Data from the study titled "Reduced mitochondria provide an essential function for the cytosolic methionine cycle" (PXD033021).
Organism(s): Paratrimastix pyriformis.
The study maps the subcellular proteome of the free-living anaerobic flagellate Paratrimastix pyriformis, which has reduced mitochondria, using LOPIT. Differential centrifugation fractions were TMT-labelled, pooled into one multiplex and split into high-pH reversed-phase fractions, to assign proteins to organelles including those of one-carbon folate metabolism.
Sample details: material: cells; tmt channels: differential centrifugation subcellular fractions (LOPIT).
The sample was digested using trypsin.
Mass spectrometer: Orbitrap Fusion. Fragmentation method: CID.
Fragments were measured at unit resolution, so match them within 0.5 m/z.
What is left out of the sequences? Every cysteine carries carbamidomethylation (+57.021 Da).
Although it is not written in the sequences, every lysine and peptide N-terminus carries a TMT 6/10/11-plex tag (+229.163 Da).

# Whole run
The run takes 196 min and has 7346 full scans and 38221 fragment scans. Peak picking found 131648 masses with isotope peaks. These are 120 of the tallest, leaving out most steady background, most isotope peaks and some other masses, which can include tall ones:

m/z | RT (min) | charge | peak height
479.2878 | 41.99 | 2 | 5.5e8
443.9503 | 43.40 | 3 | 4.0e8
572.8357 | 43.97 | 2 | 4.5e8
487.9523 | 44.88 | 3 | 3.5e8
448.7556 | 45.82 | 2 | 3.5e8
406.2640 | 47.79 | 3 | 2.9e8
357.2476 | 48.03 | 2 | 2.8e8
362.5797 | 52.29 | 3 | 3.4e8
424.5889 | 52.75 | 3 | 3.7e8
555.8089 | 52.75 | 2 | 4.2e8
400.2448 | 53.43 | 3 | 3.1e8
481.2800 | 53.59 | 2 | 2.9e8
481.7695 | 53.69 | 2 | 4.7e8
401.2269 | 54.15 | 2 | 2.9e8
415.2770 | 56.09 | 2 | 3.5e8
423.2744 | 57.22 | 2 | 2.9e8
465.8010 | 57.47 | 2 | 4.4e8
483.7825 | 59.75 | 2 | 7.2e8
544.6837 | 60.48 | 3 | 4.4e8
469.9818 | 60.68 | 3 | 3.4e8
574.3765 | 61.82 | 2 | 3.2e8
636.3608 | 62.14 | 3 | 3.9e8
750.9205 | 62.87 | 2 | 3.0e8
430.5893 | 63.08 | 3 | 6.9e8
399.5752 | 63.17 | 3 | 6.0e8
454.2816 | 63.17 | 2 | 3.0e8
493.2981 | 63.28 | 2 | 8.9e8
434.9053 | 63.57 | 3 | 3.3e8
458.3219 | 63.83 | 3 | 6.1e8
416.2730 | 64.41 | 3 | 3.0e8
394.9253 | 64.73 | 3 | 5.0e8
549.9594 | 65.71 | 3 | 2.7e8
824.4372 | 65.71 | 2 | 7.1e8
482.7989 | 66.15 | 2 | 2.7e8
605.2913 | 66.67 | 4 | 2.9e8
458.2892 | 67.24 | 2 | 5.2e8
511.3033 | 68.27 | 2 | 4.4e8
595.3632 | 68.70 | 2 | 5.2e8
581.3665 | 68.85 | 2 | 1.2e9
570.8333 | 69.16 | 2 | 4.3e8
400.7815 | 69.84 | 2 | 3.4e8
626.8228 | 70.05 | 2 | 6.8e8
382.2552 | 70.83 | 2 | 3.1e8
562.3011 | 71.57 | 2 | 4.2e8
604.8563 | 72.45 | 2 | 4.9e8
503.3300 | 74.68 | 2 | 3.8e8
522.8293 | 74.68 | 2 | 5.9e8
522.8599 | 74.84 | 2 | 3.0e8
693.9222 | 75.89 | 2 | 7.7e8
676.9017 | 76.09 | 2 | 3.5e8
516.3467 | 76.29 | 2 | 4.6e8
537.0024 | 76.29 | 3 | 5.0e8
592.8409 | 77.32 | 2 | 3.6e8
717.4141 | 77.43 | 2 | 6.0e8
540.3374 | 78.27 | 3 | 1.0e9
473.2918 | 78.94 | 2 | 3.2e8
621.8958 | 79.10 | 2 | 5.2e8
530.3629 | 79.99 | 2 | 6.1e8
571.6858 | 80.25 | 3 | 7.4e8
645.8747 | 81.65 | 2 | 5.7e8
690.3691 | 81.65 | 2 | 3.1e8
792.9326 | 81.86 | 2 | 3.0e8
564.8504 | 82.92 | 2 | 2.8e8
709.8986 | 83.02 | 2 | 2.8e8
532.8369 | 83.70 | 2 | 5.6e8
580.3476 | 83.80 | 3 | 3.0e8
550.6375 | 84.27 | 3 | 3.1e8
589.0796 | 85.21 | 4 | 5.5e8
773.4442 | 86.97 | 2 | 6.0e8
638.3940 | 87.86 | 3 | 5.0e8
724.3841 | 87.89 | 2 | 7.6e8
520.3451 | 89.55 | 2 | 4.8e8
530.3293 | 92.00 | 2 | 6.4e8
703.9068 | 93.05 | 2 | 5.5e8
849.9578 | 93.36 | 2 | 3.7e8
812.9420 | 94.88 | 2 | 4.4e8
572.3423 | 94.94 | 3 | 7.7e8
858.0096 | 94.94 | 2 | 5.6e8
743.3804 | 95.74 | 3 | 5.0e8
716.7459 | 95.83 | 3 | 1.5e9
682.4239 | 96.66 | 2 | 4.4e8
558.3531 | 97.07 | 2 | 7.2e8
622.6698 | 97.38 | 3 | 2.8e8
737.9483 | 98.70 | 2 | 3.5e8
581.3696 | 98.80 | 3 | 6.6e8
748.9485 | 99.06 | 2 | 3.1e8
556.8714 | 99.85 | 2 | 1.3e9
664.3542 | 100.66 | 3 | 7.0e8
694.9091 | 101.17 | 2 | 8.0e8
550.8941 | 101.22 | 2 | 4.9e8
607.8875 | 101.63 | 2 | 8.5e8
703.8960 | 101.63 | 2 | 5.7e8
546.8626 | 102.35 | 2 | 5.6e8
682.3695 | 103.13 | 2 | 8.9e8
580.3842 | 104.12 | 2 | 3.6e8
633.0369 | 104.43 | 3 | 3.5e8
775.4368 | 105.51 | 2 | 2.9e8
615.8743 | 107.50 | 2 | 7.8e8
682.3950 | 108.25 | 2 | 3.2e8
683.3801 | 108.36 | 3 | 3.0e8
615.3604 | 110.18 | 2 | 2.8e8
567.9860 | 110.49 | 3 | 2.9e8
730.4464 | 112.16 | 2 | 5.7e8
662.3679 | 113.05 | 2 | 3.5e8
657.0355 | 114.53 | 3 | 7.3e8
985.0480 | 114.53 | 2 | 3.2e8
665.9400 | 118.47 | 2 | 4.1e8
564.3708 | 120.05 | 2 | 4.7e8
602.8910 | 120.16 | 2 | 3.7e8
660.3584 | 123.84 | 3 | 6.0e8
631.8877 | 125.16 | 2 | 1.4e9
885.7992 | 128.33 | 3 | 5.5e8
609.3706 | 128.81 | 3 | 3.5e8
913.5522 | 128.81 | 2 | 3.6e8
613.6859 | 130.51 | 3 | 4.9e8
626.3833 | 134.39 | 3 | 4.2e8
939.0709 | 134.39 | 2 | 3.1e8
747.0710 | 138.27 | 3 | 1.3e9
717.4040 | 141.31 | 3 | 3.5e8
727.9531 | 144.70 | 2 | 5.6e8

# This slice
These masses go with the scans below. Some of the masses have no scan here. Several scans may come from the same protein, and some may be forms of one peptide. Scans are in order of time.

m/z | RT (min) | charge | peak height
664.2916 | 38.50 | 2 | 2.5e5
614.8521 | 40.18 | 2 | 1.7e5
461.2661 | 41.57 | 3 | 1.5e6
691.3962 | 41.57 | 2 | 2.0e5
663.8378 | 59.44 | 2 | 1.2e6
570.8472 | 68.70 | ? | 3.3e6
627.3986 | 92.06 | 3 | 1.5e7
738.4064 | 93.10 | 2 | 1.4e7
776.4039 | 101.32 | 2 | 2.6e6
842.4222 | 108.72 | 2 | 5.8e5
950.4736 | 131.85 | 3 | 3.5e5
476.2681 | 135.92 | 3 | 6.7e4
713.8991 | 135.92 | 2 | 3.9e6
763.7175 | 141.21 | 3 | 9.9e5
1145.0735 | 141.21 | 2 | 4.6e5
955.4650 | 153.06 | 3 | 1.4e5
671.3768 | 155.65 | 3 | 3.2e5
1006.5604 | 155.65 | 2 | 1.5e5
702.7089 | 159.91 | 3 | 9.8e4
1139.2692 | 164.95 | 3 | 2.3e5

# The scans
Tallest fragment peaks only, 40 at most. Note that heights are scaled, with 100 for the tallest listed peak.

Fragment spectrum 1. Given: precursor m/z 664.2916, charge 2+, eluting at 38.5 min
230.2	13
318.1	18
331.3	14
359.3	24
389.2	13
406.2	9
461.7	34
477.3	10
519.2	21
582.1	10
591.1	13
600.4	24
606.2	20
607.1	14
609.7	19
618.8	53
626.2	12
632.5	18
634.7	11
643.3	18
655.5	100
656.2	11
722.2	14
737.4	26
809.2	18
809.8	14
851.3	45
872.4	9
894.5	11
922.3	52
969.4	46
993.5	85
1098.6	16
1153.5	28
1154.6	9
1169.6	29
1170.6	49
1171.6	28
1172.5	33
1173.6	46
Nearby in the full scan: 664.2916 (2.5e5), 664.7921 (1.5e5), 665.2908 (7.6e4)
Sequences that fit:
  ECSMNAACR, near certain
Matched peaks: y3 at 406.2, y4 at 477.3, y5 at 591.1, y6 at 722.2, y7 at 809.2, y8 at 969.4, b1 at 359.3, b2 at 519.2, b3 at 606.2, b4 at 737.4, b5 at 851.3, b6 at 922.3, b7 at 993.5, b8 at 1153.5, y2-NH3 at 318.1, y3-NH3 at 389.2, a1 at 331.3, precursor-H2O++ at 655.5, b8 iso1 at 1154.6

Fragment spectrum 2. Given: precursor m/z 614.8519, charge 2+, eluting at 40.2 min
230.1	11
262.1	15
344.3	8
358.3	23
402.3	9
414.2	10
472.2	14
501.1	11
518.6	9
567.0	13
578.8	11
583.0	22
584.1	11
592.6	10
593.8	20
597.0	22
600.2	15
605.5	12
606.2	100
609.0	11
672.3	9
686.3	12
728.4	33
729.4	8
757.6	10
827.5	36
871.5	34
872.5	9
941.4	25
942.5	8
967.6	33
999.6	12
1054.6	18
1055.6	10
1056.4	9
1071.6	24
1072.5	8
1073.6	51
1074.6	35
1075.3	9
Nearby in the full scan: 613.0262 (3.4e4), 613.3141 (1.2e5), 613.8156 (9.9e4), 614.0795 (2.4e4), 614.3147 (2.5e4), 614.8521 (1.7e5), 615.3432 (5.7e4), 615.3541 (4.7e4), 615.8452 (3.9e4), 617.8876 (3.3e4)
Sequences that fit:
  QNQQVNIR, near certain
Matched peaks: y3 at 402.3, y4 at 501.1, y6 at 757.6, y7 at 871.5, b1 at 358.3, b2 at 472.2, b3 at 600.2, b4 at 728.4, b5 at 827.5, b6 at 941.4, b7 at 1054.6, precursor-H2O++ at 606.2, b4 iso1 at 729.4, y7 iso1 at 872.5, b6 iso1 at 942.5, b7 iso1 at 1055.6

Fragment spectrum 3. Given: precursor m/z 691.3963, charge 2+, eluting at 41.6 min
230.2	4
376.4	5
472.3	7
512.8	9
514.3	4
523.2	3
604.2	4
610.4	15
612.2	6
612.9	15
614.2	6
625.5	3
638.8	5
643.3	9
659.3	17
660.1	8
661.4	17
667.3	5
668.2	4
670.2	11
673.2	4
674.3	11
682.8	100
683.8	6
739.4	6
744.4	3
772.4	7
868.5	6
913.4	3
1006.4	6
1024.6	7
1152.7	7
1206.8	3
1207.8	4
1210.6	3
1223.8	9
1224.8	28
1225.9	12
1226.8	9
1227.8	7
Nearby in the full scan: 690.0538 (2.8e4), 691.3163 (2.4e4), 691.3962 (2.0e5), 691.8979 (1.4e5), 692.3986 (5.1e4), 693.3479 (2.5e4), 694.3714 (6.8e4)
Sequences that fit:
  QREESFK, near certain
Matched peaks: y1 at 376.4, y2 at 523.2, y3 at 610.4, y4 at 739.4, y5 at 868.5, y6 at 1024.6, y6++ at 512.8, b2 at 514.3, b3 at 643.3, b4 at 772.4, a4 at 744.4, precursor-H2O++ at 682.8

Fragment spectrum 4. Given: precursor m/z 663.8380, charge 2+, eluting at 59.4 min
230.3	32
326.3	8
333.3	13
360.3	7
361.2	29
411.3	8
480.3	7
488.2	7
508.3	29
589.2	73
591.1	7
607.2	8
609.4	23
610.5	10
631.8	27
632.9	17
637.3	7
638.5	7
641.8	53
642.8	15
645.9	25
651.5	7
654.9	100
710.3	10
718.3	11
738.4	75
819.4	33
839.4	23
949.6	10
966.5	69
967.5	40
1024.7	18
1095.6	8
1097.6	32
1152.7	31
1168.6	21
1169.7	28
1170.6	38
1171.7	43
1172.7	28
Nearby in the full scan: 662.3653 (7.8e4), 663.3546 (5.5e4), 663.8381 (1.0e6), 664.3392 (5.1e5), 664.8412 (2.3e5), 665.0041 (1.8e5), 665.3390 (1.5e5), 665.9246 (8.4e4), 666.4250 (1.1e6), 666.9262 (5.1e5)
Sequences that fit:
  MFTETQGQR, near certain
Matched peaks: y3 at 360.3, y4 at 488.2, y5 at 589.2, y6 at 718.3, y7 at 819.4, y8 at 966.5, b1 at 361.2, b2 at 508.3, b3 at 609.4, b4 at 738.4, b5 at 839.4, b7 at 1024.7, b8 at 1152.7, a1 at 333.3, a2 at 480.3, b6-H2O or y8-NH3 at 949.6, precursor-H2O++ at 654.9, b3 iso1 at 610.5

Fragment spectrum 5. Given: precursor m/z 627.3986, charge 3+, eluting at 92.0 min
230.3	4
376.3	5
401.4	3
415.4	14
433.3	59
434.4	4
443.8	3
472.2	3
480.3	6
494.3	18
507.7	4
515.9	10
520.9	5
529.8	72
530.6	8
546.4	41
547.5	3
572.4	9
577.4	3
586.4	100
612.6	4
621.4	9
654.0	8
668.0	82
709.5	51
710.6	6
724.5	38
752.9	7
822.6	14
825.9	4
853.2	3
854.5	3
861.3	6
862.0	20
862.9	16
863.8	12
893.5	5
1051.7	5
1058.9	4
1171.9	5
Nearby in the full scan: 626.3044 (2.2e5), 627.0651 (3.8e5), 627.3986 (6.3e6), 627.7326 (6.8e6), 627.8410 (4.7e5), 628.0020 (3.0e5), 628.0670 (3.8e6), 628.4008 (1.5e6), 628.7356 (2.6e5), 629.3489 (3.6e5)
Sequences that fit:
  KIEGTAIYLGK, near certain
Matched peaks: y1 at 376.3, y2 at 433.3, y3 at 546.4, y4 at 709.5, y5 at 822.6, y6 at 893.5, y8 at 1051.7, b4++ at 443.8, b5++ at 494.3, b6++ at 529.8, b7 at 1171.9, b7++ at 586.4, b8++ at 668.0, b9++ at 724.5, b10++ at 752.9, b6-H2O++ at 520.9, b7-H2O++ at 577.4, b3++ or y2-H2O at 415.4, precursor-H2O+++ at 621.4, y2 iso1 at 434.4, y3 iso1 at 547.5, y4 iso1 at 710.6

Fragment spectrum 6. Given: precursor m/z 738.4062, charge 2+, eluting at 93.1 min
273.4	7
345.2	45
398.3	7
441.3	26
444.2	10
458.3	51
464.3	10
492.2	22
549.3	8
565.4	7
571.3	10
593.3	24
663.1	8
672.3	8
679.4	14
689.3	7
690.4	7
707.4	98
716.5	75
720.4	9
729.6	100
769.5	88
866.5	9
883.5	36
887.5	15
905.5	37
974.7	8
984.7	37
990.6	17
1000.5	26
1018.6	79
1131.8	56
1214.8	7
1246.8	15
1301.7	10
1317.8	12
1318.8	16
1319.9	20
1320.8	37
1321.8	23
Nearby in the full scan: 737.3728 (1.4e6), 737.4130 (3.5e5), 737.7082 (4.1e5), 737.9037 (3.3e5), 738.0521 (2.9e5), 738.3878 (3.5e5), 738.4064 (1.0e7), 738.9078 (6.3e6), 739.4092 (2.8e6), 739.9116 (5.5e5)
Sequences that fit:
  DFTNPTLPVSR, near certain
Matched peaks: y4 at 458.3, y5 at 571.3, y6 at 672.3, y7 at 769.5, y8 at 883.5, y9 at 984.7, y10 at 1131.8, b1 at 345.2, b2 at 492.2, b3 at 593.3, b4 at 707.4, b6 at 905.5, b7 at 1018.6, b9 at 1214.8, b10 at 1301.7, y4-NH3 at 441.3, y8-NH3 at 866.5, b4-H2O at 689.3, b4-NH3 at 690.4, b6-H2O at 887.5, b7-H2O at 1000.5, a2 at 464.3, a3 at 565.4, a4 at 679.4, a7 at 990.6, precursor-H2O++ at 729.6

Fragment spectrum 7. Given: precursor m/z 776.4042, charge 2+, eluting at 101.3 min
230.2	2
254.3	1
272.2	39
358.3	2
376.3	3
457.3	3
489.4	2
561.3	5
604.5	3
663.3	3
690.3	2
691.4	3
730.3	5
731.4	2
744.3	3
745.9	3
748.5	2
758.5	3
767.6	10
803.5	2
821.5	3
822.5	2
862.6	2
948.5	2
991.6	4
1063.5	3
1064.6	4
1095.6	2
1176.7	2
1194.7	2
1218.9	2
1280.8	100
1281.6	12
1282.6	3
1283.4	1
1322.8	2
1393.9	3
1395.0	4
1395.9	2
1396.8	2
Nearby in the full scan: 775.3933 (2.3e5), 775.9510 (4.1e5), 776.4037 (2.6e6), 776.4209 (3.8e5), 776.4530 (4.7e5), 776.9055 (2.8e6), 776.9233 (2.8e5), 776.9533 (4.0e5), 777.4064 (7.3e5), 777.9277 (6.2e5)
Sequences that fit:
  QVFSPFETDPR, near certain
Matched peaks: y2 at 272.2, y8 at 948.5, y9 at 1095.6, y10 at 1194.7, b1 at 358.3, b2 at 457.3, b3 at 604.5, b4 at 691.4, b7 at 1064.6, b9 at 1280.8, y2-H2O at 254.3, y10-H2O at 1176.7, precursor-H2O++ at 767.6, b9 iso1 at 1281.6

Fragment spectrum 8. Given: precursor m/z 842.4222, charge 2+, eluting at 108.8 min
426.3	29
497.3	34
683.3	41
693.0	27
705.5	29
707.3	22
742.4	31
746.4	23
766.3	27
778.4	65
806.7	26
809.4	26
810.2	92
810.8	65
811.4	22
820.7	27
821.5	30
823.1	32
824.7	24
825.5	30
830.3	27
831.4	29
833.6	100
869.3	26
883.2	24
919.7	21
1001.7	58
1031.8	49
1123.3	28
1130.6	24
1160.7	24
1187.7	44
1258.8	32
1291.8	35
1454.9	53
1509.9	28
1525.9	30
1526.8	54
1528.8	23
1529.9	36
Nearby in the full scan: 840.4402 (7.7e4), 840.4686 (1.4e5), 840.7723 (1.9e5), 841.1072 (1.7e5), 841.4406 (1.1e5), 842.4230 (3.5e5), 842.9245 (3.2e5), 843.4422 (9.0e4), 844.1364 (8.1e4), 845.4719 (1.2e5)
Sequences that fit:
  PVAGESFNEMFAR, near certain
Matched peaks: y8 at 1001.7, y9 at 1130.6, y10 at 1187.7, y11 at 1258.8, b2 at 426.3, b3 at 497.3, b5 at 683.3, b8 at 1031.8, b9 at 1160.7, b10 at 1291.8, b12 at 1509.9, precursor-H2O++ at 833.6

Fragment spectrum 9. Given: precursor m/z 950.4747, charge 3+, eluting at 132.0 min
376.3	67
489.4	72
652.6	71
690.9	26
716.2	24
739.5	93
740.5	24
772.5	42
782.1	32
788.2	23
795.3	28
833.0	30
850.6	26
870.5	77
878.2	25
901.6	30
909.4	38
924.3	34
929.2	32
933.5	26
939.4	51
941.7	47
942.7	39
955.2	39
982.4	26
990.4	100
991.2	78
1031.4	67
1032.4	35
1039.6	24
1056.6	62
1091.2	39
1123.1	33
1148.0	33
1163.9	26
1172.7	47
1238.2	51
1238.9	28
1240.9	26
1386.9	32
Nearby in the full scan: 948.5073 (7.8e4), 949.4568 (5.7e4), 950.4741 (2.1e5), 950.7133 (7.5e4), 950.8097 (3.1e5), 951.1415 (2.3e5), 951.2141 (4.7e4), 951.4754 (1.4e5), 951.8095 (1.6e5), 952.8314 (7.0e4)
Sequences that fit:
  SGVSLVQMGDNMQANM(+15.99)AMSYLK, long shot
  SGVSLVQMGDNM(+15.99)QANMAMSYLK, long shot
  SGVSLVQM(+15.99)GDNMQANMAMSYLK, long shot
Same sequence; the site is what is uncertain.
Matched peaks (top candidate): y1 at 376.3, y2 at 489.4, y3 at 652.6, y4 at 739.5, y5 at 870.5, y6 at 941.7, y16++ at 1039.6, y20++ at 1238.9, b6 at 772.5, b16++ at 955.2, b17++ at 990.4, y4 iso1 at 740.5

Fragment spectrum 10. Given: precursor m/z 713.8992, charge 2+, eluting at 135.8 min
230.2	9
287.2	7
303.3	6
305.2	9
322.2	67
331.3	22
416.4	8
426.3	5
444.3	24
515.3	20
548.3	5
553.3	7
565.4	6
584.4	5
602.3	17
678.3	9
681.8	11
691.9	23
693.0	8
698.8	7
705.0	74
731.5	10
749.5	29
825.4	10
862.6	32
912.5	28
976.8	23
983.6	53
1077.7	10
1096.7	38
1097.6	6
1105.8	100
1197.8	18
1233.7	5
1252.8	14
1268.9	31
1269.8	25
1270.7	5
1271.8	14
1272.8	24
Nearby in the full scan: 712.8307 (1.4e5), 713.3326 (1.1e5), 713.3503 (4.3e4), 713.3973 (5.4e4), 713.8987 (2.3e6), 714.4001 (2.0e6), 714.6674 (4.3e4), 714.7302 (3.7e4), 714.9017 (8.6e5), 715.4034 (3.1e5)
Sequences that fit:
  TIASFLNEFR, near certain
Matched peaks: y2 at 322.2, y4 at 565.4, y5 at 678.3, y6 at 825.4, y7 at 912.5, y8 at 983.6, y9 at 1096.7, b1 at 331.3, b2 at 444.3, b3 at 515.3, b4 at 602.3, b5 at 749.5, b6 at 862.6, b7 at 976.8, b8 at 1105.8, b9 at 1252.8, y2-NH3 at 305.2, y4-NH3 at 548.3, b2-H2O at 426.3, b4-H2O at 584.4, b5-H2O at 731.5, a1 at 303.3, a2 at 416.4, a8 at 1077.7, precursor-H2O++ at 705.0, y9 iso1 at 1097.6

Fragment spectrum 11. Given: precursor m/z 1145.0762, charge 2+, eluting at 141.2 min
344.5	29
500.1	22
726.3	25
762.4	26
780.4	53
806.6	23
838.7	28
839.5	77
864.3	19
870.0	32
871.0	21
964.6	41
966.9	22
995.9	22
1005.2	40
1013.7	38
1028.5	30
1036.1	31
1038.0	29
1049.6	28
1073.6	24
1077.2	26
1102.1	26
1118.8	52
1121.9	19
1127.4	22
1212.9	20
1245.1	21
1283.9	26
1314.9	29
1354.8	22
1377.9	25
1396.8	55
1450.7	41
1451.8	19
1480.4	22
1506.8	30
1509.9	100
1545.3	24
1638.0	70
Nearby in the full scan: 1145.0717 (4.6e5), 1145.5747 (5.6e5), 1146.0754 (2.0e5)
Sequences that fit:
  NVGPEISQNDLLQTCQPF, near certain
Matched peaks: y6 at 780.4, y9 at 1121.9, y12 at 1450.7, b1 at 344.5, b3 at 500.1, b5 at 726.3, b6 at 839.5, b10 at 1283.9, b11 at 1396.8, b12 at 1509.9, b13 at 1638.0, y6-H2O at 762.4, y12 iso1 at 1451.8

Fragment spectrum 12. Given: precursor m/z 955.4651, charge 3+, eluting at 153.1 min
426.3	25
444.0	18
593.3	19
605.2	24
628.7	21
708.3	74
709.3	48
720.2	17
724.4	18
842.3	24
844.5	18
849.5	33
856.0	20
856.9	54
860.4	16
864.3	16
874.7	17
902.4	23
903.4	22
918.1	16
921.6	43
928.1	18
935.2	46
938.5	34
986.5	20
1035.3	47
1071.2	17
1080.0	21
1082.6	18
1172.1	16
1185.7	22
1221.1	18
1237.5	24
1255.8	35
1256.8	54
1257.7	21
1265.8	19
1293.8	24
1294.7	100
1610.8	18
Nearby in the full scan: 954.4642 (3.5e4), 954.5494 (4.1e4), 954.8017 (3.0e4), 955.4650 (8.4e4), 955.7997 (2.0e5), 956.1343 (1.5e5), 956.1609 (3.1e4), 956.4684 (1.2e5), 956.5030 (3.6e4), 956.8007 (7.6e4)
Sequences that fit:
  APPPMYGQLAPTQQMMGQPGQFPY, toss-up
Matched peaks: y3 at 426.3, y6 at 708.3, b6++ at 444.0, b10 at 1255.8, b10++ at 628.7, b16++ at 986.5, b22++ at 1293.8, y5-H2O at 593.3

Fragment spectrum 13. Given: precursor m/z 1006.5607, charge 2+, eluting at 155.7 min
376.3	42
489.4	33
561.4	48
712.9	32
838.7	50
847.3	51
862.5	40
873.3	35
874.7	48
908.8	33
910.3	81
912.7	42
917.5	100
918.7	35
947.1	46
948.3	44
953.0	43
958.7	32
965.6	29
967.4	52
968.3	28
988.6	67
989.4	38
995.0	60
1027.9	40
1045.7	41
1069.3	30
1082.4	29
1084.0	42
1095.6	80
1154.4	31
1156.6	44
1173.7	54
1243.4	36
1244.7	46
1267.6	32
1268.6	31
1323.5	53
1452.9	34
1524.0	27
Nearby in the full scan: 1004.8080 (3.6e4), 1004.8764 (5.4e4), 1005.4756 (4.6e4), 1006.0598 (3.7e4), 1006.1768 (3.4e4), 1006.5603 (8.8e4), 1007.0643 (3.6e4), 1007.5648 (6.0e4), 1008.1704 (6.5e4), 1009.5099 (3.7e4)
Sequences that fit:
  FLAMFQQPMEALK, near certain
Matched peaks: y1 at 376.3, y2 at 489.4, y6 at 917.5, y7 at 1045.7, y8 at 1173.7, b3 at 561.4, b6 at 967.4, b7 at 1095.6, b9 at 1323.5, b11 at 1524.0, b6 iso1 at 968.3

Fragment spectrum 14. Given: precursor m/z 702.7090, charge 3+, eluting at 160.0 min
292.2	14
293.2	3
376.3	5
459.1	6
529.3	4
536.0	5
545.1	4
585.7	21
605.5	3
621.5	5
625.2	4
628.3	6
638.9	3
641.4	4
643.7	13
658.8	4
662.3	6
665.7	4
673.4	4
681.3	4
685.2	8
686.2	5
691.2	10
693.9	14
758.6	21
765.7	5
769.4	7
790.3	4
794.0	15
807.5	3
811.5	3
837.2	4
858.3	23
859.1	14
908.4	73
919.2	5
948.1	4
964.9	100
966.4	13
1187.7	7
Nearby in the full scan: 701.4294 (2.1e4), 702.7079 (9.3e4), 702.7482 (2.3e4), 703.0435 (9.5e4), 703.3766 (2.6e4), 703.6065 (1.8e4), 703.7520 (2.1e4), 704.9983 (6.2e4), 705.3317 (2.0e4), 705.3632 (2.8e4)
Sequences that fit:
  QALVQFATVEQAAEVIC, very likely
Matched peaks: y2 at 292.2, y6 at 662.3, y7 at 790.3, b4 at 641.4, b5 at 769.4, b9 at 1187.7, b10++ at 658.8, b12++ at 758.6, b13++ at 794.0, b14++ at 858.3, b15++ at 908.4, b16++ at 964.9, b8-H2O++ at 536.0, b9-H2O++ or b9-NH3++ at 585.7

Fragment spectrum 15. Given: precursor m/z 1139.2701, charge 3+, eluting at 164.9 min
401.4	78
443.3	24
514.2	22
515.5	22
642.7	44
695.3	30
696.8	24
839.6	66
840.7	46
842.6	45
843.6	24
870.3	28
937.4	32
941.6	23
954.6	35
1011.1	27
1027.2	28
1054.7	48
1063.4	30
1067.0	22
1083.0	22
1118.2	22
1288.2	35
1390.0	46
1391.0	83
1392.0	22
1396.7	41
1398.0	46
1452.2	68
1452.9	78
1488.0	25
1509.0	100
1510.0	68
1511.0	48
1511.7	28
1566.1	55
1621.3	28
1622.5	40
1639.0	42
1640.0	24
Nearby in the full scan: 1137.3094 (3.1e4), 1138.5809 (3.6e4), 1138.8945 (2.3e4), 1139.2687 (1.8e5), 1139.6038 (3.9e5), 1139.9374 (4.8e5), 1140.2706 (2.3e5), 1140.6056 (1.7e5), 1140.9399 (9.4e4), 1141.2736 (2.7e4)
Sequences that fit:
  NVGPEISQNDLLQTCQPFGM(+15.99)VSQLILLR, very likely
Matched peaks: y3 at 401.4, y4 at 514.2, y7 at 842.6, y8 at 941.6, y12 at 1390.0, y18++ at 1067.0, b2 at 443.3, b8 at 1054.7, b11 at 1396.7, b14++ at 870.3, b24++ at 1452.2, b27++ at 1621.3, b6 or y14++ at 839.6, y7 iso1 at 843.6

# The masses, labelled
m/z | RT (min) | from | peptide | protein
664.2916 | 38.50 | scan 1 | ECSMNAACR | Phosphatidylcholine transfer protein (A0ABQ8UKD8)
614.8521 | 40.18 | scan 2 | QNQQVNIR | Polypyrimidine tract-binding protein 3 (A0ABQ8UZY9)
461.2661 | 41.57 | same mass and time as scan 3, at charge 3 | QREESFK | SH3 domain protein (A0ABQ8UST8)
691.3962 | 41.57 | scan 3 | QREESFK | SH3 domain protein (A0ABQ8UST8)
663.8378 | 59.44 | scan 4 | MFTETQGQR | Polypyrimidine tract-binding protein 3 (A0ABQ8UZY9)
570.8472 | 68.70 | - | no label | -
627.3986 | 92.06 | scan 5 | KIEGTAIYLGK | Phosphatidylcholine transfer protein (A0ABQ8UKD8)
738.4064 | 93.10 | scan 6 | DFTNPTLPVSR | Polypyrimidine tract-binding protein 3 (A0ABQ8UZY9)
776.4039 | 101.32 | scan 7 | QVFSPFETDPR | Polypyrimidine tract-binding protein 3 (A0ABQ8UZY9)
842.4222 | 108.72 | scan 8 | PVAGESFNEMFAR | SH3 domain protein (A0ABQ8UST8)
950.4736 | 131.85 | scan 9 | SGVSLVQMGDNMQANM(+15.99)AMSYLK (site uncertain) | Polypyrimidine tract-binding protein 3 (A0ABQ8UZY9)
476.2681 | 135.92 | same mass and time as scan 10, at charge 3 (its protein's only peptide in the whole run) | TIASFLNEFR | Uncharacterized protein (A0ABQ8UAE2) (rests on one peptide)
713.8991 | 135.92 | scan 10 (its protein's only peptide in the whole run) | TIASFLNEFR | Uncharacterized protein (A0ABQ8UAE2) (rests on one peptide)
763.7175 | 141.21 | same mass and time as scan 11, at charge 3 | NVGPEISQNDLLQTCQPF | Polypyrimidine tract-binding protein 3 (A0ABQ8UZY9)
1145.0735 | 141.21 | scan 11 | NVGPEISQNDLLQTCQPF | Polypyrimidine tract-binding protein 3 (A0ABQ8UZY9)
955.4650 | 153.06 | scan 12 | APPPMYGQLAPTQQMMGQPGQFPY (uncertain) | Polypyrimidine tract-binding protein 3 (A0ABQ8UZY9), if the peptide is right
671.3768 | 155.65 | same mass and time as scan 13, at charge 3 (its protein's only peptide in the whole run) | FLAMFQQPMEALK | Uncharacterized protein (A0ABQ8UCF4) (rests on one peptide)
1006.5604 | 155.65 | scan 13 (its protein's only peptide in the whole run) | FLAMFQQPMEALK | Uncharacterized protein (A0ABQ8UCF4) (rests on one peptide)
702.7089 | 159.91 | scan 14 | QALVQFATVEQAAEVIC | Polypyrimidine tract-binding protein 3 (A0ABQ8UZY9)
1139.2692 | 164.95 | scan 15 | NVGPEISQNDLLQTCQPFGM(+15.99)VSQLILLR | Polypyrimidine tract-binding protein 3 (A0ABQ8UZY9)

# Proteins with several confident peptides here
- Scans 1 and 5: 2 peptides of Phosphatidylcholine transfer protein (PAPYR_4442, A0ABQ8UKD8). These scans cover residues 97-105 and 191-201 of its 369 residues.
- Scans 2, 4, 6, 7, 9, 11, 14 and 15: 8 peptides of Polypyrimidine tract-binding protein 3 (PAPYR_406, A0ABQ8UZY9). These scans cover residues 22-49, 72-79, 128-138, 205-215, 280-301, 389-397 and 399-415 of its 436 residues. Scan 12 may belong here too.
- Scans 3 and 8: 2 peptides of SH3 domain protein (PAPYR_4207, A0ABQ8UST8). These scans cover residues 190-202 and 213-219 of its 295 residues.